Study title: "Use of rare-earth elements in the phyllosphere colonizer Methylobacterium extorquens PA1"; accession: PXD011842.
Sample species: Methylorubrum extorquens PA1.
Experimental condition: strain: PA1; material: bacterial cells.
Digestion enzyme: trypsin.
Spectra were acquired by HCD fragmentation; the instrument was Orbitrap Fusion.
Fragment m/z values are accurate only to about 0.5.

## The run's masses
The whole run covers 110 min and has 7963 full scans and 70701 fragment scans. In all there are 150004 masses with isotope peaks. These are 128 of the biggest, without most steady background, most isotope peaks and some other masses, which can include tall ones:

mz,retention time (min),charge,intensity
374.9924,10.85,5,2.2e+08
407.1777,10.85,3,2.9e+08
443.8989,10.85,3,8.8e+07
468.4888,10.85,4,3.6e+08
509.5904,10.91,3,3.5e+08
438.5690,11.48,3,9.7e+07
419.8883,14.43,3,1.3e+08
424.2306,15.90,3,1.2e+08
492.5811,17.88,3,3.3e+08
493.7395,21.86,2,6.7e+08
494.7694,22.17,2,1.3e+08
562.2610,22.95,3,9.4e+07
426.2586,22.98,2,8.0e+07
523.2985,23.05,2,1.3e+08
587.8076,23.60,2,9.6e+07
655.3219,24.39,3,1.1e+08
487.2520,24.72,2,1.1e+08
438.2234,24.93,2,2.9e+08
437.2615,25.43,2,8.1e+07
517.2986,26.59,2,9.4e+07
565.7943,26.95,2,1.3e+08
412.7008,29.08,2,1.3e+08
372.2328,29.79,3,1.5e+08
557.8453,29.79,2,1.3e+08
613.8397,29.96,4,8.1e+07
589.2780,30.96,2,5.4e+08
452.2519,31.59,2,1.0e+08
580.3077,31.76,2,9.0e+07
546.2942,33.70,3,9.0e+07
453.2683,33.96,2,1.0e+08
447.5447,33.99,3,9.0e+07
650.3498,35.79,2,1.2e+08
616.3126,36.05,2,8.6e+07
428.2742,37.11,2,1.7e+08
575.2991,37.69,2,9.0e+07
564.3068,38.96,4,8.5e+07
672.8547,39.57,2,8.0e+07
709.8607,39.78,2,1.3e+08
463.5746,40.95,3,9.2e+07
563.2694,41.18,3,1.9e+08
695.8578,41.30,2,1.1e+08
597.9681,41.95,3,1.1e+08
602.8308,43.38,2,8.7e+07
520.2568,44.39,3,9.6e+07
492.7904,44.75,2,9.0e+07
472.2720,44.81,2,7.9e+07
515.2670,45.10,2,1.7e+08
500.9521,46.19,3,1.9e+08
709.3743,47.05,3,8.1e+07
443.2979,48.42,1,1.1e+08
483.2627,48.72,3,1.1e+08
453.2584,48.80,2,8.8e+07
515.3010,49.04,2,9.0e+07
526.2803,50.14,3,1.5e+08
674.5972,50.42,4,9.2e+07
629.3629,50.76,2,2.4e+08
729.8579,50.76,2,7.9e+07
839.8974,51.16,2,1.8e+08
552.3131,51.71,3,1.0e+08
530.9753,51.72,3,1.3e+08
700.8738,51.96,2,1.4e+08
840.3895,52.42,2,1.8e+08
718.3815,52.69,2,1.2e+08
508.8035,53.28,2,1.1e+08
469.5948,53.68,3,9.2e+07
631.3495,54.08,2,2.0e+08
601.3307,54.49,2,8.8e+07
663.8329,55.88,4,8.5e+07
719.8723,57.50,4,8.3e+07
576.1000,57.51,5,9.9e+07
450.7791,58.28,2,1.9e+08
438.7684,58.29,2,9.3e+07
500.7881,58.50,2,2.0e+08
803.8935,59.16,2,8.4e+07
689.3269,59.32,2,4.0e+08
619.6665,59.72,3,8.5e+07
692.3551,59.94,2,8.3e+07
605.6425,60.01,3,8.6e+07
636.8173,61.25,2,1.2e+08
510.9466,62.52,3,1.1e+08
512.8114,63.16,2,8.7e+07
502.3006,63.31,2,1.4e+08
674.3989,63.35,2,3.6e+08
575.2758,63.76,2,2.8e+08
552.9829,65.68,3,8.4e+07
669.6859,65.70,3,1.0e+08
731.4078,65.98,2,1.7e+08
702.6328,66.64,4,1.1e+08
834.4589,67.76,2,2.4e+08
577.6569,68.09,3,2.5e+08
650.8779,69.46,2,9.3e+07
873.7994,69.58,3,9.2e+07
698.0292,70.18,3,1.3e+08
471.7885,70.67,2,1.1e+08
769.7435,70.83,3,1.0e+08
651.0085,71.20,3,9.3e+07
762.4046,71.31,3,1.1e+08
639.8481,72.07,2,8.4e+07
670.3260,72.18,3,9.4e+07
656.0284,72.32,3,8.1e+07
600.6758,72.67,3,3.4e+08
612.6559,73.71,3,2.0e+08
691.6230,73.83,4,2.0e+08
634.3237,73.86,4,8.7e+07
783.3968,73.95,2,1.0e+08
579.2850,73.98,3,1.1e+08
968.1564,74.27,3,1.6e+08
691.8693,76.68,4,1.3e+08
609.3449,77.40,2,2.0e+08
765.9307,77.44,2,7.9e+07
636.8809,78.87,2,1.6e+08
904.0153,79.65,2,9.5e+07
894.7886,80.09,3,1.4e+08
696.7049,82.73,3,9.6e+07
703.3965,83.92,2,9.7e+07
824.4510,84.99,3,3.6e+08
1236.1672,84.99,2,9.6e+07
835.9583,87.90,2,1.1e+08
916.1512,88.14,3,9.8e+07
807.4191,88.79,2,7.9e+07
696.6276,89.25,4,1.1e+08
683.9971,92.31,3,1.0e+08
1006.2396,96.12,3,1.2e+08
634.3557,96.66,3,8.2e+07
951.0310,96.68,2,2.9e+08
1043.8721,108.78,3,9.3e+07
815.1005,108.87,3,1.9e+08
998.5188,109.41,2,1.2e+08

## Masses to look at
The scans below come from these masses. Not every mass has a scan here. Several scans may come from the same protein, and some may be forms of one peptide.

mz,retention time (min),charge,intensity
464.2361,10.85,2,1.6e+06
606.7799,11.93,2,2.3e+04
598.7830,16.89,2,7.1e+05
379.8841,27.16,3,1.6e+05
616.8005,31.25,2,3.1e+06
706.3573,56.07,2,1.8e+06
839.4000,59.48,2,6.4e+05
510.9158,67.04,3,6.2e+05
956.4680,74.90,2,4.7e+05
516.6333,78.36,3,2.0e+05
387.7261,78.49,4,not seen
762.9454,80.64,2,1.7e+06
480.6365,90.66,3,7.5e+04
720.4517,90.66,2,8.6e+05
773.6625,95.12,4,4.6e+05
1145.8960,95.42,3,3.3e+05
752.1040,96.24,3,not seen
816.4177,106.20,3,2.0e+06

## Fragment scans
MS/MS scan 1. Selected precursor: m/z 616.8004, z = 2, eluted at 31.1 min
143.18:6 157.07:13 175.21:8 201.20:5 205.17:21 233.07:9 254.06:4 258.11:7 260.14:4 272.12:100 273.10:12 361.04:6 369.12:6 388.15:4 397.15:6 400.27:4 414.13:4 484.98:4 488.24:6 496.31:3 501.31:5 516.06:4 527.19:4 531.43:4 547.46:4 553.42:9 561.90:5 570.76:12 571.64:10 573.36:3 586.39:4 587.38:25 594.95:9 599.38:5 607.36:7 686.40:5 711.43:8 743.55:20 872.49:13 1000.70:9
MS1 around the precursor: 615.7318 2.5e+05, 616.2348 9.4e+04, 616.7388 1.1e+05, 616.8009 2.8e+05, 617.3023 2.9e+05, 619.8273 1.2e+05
First choice: TMQEGVVTDPR
ID confidence: 0.99
What each peak is: 272.12 y(2), 587.38 y(5), 205.17 a(2), 743.55 y(7), 872.49 y(8), 157.07 y(1)-H2O, 233.07 b(2), 1000.70 y(9), 175.21 y(1), 488.24 y(4), 361.04 b(3), 369.12 y(3)-H2O, 686.40 y(6), 254.06 y(2)-H2O

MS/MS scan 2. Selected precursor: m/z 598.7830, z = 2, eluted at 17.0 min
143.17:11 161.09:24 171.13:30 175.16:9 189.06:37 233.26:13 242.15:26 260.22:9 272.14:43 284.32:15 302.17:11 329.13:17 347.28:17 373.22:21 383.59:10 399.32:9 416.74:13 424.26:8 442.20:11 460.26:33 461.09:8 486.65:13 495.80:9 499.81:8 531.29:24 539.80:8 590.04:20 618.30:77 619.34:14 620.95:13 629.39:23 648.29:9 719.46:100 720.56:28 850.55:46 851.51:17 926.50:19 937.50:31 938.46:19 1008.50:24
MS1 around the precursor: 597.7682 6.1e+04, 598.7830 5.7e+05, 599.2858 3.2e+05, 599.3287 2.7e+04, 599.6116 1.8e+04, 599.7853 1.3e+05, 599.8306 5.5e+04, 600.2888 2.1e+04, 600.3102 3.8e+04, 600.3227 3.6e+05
First choice: TSASMTSASTPR
ID confidence: 0.99
What each peak is: 719.46 y(7), 618.30 y(6), 850.55 y(8), 272.14 y(2), 189.06 b(2), 460.26 y(4), 937.50 y(9), 171.13 b(2)-H2O, 720.56 y(7) M+1, 242.15 b(3)-H2O, 161.09 a(2), 1008.50 y(10), 531.29 y(5), 373.22 y(3), 590.04 prec-H2O²⁺, 938.46 y(9) M+1, 347.28 b(4), 851.51 y(8) M+1, 329.13 b(4)-H2O, 619.34 y(6) M+1, 442.20 y(4)-H2O, 260.22 b(3), 175.16 y(1), 648.29 b(7)-H2O, 461.09 y(4) M+1

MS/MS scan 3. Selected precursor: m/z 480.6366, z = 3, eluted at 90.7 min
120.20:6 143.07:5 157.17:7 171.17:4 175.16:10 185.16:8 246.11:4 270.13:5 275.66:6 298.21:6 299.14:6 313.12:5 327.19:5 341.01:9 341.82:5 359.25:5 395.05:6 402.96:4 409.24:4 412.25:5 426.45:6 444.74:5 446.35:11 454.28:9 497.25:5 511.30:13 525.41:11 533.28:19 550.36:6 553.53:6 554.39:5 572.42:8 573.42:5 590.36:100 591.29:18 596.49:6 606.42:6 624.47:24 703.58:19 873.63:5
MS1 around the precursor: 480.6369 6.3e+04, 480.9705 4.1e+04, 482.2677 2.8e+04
First choice: LAIVGLGLIGSSIAR
ID confidence: 0.99
What each peak is: 590.36 y(6), 624.47 b(7), 703.58 y(7), 533.28 y(5), 591.29 y(6) M+1, 446.35 y(4), 175.16 y(1), 454.28 b(5) or b(10)²⁺, 185.16 b(2), 298.21 b(3), 606.42 b(7)-H2O, 873.63 y(9), 359.25 y(3), 246.11 y(2)

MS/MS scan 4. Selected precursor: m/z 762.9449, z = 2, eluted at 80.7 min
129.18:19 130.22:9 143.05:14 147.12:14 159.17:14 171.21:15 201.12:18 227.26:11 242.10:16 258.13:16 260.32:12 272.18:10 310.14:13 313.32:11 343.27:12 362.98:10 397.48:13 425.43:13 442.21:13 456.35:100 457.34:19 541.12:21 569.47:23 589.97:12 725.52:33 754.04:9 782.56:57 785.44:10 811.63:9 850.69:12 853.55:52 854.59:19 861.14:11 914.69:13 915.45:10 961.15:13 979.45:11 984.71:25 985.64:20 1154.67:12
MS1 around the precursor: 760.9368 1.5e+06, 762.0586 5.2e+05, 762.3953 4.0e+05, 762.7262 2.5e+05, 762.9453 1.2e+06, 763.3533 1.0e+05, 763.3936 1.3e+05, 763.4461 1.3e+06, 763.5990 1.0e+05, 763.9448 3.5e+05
First choice: AVAEGLMAGGVLPVIK
ID confidence: 0.99
What each peak is: 456.35 y(4), 782.56 y(8), 853.55 y(9), 725.52 y(7), 984.71 y(10), 569.47 y(5), 985.64 y(10) M+1, 129.18 y(1)-H2O, 457.34 y(4) M+1, 854.59 y(9) M+1, 242.10 b(3), 171.21 b(2), 143.05 a(2), 147.12 y(1), 260.32 y(2), 1154.67 y(12), 343.27 a(4), 754.04 prec-H2O²⁺

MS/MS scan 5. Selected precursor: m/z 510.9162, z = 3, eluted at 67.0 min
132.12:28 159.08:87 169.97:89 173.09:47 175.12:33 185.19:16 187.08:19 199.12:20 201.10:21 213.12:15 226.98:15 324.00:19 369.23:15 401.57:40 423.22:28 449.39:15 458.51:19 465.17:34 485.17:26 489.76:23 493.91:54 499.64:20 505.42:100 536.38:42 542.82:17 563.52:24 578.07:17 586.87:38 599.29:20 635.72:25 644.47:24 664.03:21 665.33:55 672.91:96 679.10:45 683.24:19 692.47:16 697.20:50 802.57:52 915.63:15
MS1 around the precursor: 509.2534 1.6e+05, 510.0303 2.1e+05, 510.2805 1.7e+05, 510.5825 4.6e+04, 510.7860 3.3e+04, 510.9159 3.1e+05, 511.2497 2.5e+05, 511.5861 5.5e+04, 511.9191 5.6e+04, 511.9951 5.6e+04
First choice: WGDGEALHELFTR
ID confidence: 0.99
What each peak is: 672.91 y(12)²⁺, 159.08 immonium W, 665.33 y(5), 493.91 y(8)²⁺, 679.10 b(12)²⁺, 536.38 y(4), 401.57 y(6)²⁺, 586.87 y(10)²⁺, 175.12 y(1), 423.22 y(3), 644.47 y(11)²⁺, 664.03 y(12)-H2O²⁺, 458.51 y(7)²⁺, 915.63 y(7)

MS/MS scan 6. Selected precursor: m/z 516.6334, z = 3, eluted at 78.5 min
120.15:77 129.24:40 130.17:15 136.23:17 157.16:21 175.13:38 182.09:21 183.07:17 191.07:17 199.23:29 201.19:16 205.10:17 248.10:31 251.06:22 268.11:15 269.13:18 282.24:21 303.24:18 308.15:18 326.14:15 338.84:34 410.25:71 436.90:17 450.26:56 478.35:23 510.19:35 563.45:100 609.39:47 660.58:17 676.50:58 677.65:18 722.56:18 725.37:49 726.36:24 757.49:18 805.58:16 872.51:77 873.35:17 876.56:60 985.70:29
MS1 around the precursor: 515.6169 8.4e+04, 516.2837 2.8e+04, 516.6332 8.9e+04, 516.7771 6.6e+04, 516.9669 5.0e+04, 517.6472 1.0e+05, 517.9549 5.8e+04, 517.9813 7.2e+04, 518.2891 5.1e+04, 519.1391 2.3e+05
First choice: DLRPWGFILFKR
ID confidence: 0.99
What each peak is: 563.45 y(4), 120.15 immonium F, 872.51 b(7), 676.50 y(5), 450.26 y(3), 725.37 b(6), 175.13 y(1), 338.84 y(5)²⁺, 985.70 b(8), 726.36 b(6) M+1, 478.35 y(11)³⁺, 157.16 y(1)-H2O, 282.24 y(4)²⁺, 303.24 y(2), 677.65 y(5) M+1, 436.90 b(7)²⁺, 873.35 b(7) M+1, 660.58 y(10)²⁺, 201.19 a(2)

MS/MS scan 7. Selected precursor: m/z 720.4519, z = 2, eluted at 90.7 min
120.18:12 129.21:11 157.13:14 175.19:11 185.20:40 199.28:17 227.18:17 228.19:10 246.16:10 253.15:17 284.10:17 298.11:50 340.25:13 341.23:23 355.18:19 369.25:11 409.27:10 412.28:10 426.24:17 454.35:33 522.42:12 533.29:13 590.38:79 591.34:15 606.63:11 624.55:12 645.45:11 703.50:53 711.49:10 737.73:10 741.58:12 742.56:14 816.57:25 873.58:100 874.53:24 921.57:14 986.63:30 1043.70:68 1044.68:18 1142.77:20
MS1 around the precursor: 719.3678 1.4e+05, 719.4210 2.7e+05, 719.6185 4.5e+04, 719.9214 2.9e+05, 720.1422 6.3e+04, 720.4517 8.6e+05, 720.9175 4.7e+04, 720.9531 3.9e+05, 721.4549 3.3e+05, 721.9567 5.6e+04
The same neutral mass as scan 3, at another charge and at about the same time. Recurring here: that scan's b(3), b(7), y(1), y(2), y(5), y(6), y(7) and y(9).
First choice: LAIVGLGLIGSSIAR
ID confidence: 0.99
What each peak is: 873.58 y(9), 590.38 y(6), 1043.70 y(11), 703.50 y(7), 298.11 b(3), 185.20 b(2), 454.35 b(5), 986.63 y(10), 816.57 y(8), 874.53 y(9) M+1, 341.23 y(3)-H2O, 1142.77 y(12), 1044.68 y(11) M+1, 591.34 y(6) M+1, 157.13 y(1)-H2O or a(2), 533.29 y(5), 624.55 b(7), 522.42 y(11)²⁺, 175.19 y(1), 369.25 a(4), 711.49 prec-H2O²⁺, 246.16 y(2)

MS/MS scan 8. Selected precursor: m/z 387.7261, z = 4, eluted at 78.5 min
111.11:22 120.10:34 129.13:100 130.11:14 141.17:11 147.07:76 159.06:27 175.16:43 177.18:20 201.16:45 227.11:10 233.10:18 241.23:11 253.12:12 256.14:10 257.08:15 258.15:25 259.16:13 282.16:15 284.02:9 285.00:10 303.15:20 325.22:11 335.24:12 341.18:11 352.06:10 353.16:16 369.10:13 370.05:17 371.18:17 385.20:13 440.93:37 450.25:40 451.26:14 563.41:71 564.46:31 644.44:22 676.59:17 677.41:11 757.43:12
The same neutral mass as scan 6, in a different charge state and at about the same time. The peaks in common include that scan's y(1), y(2), y(3), y(4), y(4)²⁺ and y(5).
First choice: DLRPWGFILFKR
ID confidence: 0.99
What each peak is: 563.41 y(4), 201.16 a(2), 175.16 y(1), 450.25 y(3), 440.93 y(7)²⁺, 120.10 immonium F, 564.46 y(4) M+1, 159.06 immonium W, 303.15 y(2), 676.59 y(5), 282.16 y(4)²⁺, 451.26 y(3) M+1, 385.20 b(3)

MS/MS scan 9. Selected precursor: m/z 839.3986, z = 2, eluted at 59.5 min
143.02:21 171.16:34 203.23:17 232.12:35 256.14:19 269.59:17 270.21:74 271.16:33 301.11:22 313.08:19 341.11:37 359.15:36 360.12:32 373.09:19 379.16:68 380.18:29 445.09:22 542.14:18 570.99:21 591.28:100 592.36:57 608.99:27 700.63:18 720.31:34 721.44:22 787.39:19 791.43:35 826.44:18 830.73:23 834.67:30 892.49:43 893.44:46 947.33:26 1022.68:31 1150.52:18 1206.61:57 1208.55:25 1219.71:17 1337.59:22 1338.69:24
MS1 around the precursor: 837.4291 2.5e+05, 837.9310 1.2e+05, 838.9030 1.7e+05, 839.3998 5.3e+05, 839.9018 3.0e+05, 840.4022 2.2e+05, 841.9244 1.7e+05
First choice: GIVAMGQETAEPDFGR
ID confidence: 0.99
What each peak is: 591.28 y(5), 270.21 b(3), 379.16 y(3), 1206.61 y(11), 892.49 y(8), 341.11 b(4), 791.43 y(7), 232.12 y(2), 171.16 b(2), 720.31 y(6), 830.73 prec-H2O²⁺, 1337.59 y(12), 143.02 a(2)

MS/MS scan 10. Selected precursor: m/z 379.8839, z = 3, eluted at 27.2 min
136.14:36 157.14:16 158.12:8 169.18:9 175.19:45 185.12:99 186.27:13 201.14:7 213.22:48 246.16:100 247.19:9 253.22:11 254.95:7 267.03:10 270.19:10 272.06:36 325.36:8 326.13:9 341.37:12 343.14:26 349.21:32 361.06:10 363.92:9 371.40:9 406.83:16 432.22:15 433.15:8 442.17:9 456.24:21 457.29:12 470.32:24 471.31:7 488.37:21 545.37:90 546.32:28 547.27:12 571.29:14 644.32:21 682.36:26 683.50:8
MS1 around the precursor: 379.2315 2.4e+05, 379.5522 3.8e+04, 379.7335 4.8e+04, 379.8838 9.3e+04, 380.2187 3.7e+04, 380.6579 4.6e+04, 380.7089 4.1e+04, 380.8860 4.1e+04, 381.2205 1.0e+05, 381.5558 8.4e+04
First choice: LRAEPDLAPR
ID confidence: 0.99
What each peak is: 175.19 y(1), 272.06 y(2), 343.14 y(3), 682.36 b(6), 470.32 b(4), 456.24 y(4), 157.14 y(1)-H2O, 571.29 y(5), 341.37 b(3) or b(6)²⁺, 253.22 b(2)-NH3, 270.19 b(2), 683.50 b(6) M+1, 325.36 y(3)-H2O, 254.95 y(2)-NH3, 471.31 b(4) M+1

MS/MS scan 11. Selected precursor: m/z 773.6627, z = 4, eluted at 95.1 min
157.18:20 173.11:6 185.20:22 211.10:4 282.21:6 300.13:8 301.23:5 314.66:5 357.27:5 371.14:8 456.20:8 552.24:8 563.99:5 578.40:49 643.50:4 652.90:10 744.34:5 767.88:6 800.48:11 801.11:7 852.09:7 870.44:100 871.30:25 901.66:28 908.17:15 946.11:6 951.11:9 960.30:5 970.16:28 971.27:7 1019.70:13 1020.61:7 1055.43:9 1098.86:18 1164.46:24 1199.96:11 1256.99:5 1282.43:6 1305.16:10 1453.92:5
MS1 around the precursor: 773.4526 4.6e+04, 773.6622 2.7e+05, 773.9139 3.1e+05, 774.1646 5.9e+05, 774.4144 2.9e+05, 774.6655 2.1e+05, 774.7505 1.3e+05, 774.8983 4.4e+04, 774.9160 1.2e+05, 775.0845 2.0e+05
First choice: ALADLPLAMSAHVVFTALDPERPATLSER
ID confidence: 0.90
What each peak is: 870.44 y(24)³⁺, 578.40 y(10)²⁺, 901.66 y(16)²⁺, 970.16 y(27)³⁺, 1164.46 y(21)²⁺, 185.20 b(2), 157.18 a(2) or y(1)-H2O, 1098.86 y(20)²⁺, 908.17 y(25)³⁺, 1019.70 y(18)²⁺, 1199.96 y(22)²⁺ or b(23)-H2O²⁺, 1305.16 y(24)²⁺, 1055.43 y(19)²⁺, 951.11 y(17)²⁺, 371.14 b(4), 852.09 y(15)²⁺, 960.30 b(19)-H2O²⁺

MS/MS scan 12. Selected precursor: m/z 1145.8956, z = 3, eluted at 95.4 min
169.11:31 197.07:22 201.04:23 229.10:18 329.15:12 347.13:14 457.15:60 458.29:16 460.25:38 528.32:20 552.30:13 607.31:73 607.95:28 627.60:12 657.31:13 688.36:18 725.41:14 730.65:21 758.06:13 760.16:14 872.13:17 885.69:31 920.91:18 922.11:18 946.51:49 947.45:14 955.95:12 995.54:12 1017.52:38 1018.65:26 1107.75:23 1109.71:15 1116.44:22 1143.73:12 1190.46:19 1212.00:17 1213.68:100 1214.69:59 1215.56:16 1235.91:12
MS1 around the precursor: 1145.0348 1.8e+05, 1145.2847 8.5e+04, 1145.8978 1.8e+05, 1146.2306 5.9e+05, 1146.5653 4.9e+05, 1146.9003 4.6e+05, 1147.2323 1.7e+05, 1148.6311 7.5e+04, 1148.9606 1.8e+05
First choice: LMAHDLASVGINVDC(cam)APMLDVPVAGSDNIIGDR
ID confidence: 0.90
What each peak is: 1213.68 y(12), 607.31 y(12)²⁺, 1214.69 y(12) M+1, 946.51 y(9), 460.25 y(4), 1017.52 y(10), 1018.65 y(10) M+1, 1107.75 y(21)²⁺, 1116.44 y(11), 920.91 y(18)²⁺, 947.45 y(9) M+1, 347.13 y(3), 995.54 b(10), 329.15 y(3)-H2O

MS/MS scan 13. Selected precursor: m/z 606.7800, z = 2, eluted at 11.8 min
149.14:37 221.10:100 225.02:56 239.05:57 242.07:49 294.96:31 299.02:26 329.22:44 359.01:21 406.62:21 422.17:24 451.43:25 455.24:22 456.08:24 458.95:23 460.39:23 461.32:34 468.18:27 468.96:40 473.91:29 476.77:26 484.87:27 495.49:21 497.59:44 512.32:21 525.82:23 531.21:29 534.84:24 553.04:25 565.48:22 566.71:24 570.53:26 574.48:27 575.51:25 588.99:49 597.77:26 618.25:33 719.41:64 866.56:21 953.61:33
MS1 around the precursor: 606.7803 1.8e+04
Relative to scan 2, this peptide measures about 15.99 Da heavier. Shared peaks include that scan's y(4), y(5), y(6) and y(7). Shifted by that mass: that scan's y(8) to 866.56, y(9) to 953.61.
First choice: TSASM(ox)TSASTPR
ID confidence: 0.99
What each peak is: 719.41 y(7), 242.07 b(3)-H2O, 329.22 b(4)-H2O, 953.61 y(9), 618.25 y(6), 531.21 y(5), 597.77 prec-H2O²⁺, 460.39 y(4), 866.56 y(8)

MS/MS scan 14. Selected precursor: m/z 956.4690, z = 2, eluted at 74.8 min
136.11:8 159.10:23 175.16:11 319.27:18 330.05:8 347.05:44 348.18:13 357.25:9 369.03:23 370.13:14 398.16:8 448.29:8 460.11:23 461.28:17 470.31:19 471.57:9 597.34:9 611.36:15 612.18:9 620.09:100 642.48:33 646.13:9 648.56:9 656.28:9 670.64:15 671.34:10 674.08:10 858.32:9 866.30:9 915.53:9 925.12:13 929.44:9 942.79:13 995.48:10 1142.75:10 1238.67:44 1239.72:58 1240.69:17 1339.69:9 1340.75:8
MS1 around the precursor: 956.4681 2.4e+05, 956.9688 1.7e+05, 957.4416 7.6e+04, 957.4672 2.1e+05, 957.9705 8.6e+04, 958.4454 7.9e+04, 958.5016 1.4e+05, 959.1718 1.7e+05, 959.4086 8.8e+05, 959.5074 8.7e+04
First choice: WC(cam)ILTPPEGTDPAAVER
ID confidence: 0.99
What each peak is: 620.09 y(12)²⁺, 347.05 b(2), 1238.67 y(12), 642.48 y(6), 460.11 b(3), 319.27 a(2), 670.64 y(13)²⁺, 175.16 y(1), 674.08 b(5), 656.28 b(5)-H2O, 858.32 y(8), 915.53 y(9), 1339.69 y(13), 1340.75 y(13) M+1

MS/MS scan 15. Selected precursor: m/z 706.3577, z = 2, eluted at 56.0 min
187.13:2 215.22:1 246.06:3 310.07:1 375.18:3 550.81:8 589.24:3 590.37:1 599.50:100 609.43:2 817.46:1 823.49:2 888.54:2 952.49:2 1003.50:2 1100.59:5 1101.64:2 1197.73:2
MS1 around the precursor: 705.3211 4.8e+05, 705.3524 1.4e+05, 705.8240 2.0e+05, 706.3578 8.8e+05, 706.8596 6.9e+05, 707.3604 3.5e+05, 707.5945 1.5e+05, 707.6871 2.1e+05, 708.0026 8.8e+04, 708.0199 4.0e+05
First choice: LTPPDAIDVDEAR
ID confidence: 0.99
What each peak is: 599.50 y(11)²⁺, 550.81 y(10)²⁺, 1100.59 y(10), 246.06 y(2), 375.18 y(3), 589.24 y(5), 888.54 y(8), 187.13 a(2), 1003.50 y(9), 1101.64 y(10) M+1, 823.49 b(8), 817.46 y(7), 215.22 b(2)

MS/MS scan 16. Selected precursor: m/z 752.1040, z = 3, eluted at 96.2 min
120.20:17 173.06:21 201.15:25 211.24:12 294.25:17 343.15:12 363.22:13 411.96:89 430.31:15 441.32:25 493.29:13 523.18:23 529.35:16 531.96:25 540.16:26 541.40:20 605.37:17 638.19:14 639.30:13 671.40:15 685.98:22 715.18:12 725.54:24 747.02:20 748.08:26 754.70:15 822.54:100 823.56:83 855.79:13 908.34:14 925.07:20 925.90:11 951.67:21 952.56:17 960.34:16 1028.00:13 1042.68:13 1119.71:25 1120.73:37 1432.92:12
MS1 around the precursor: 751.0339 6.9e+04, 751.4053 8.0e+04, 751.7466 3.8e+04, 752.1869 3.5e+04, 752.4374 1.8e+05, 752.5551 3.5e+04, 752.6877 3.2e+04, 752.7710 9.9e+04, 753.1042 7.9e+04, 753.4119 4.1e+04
First choice: (pyro)-QSIEVGRPLVGLAEPPVVALAR
ID confidence: 0.90
What each peak is: 822.54 y(8), 411.96 y(8)²⁺, 1119.71 b(11), 441.32 b(4), 531.96 b(10)²⁺, 725.54 y(7), 951.67 y(9), 294.25 b(3)-H2O, 529.35 y(5), 430.31 y(4), 363.22 y(7)²⁺, 1432.92 b(14), 715.18 y(21)³⁺

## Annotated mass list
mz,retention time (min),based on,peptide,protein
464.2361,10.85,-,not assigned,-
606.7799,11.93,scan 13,TSASM(ox)TSASTPR,beta-N-acetylhexosaminidase (B7KWG9)
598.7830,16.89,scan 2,TSASMTSASTPR,beta-N-acetylhexosaminidase (B7KWG9)
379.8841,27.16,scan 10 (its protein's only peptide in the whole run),LRAEPDLAPR,Cytochrome P450 (A0AAX3WCT7) (rests on one peptide)
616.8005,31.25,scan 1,TMQEGVVTDPR,enoyl-CoA hydratase (A0A1S1P2N7)
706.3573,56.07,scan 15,LTPPDAIDVDEAR,beta-N-acetylhexosaminidase (B7KWG9)
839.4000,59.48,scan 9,GIVAMGQETAEPDFGR,prephenate dehydrogenase (A0AAX3WJX9)
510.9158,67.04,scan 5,WGDGEALHELFTR,prephenate dehydrogenase (A0AAX3WJX9)
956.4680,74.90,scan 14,WC(cam)ILTPPEGTDPAAVER,prephenate dehydrogenase (A0AAX3WJX9)
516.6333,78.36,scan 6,DLRPWGFILFKR,beta-N-acetylhexosaminidase (B7KWG9)
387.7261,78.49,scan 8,DLRPWGFILFKR,beta-N-acetylhexosaminidase (B7KWG9)
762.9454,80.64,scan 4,AVAEGLMAGGVLPVIK,beta-N-acetylhexosaminidase (B7KWG9)
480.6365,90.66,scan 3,LAIVGLGLIGSSIAR,prephenate dehydrogenase (A0AAX3WJX9)
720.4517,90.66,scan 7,LAIVGLGLIGSSIAR,prephenate dehydrogenase (A0AAX3WJX9)
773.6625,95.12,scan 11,ALADLPLAMSAHVVFTALDPERPATLSER,beta-N-acetylhexosaminidase (B7KWG9)
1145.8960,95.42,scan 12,LMAHDLASVGINVDC(cam)APMLDVPVAGSDNIIGDR,beta-N-acetylhexosaminidase (B7KWG9)
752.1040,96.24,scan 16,(pyro)-QSIEVGRPLVGLAEPPVVALAR,MBL fold metallo-hydrolase (A0A1S1P440)
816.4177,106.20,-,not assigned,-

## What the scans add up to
- Scans 2, 4, 6, 8, 11, 12, 13 and 15: 6 peptides of beta-N-acetylhexosaminidase (Mchl_3707, B7KWG9, Methylorubrum extorquens). These scans cover residues 2-13, 34-45, 114-146, 161-176, 212-240 and 320-332 of its 343 residues.
- Scans 3, 5, 7, 9 and 14: 4 peptides of prephenate dehydrogenase (KEC54_09150, A0AAX3WJX9, Methylorubrum extorquens). These scans cover residues 8-22, 144-160, 266-278 and 285-300 of its 312 residues.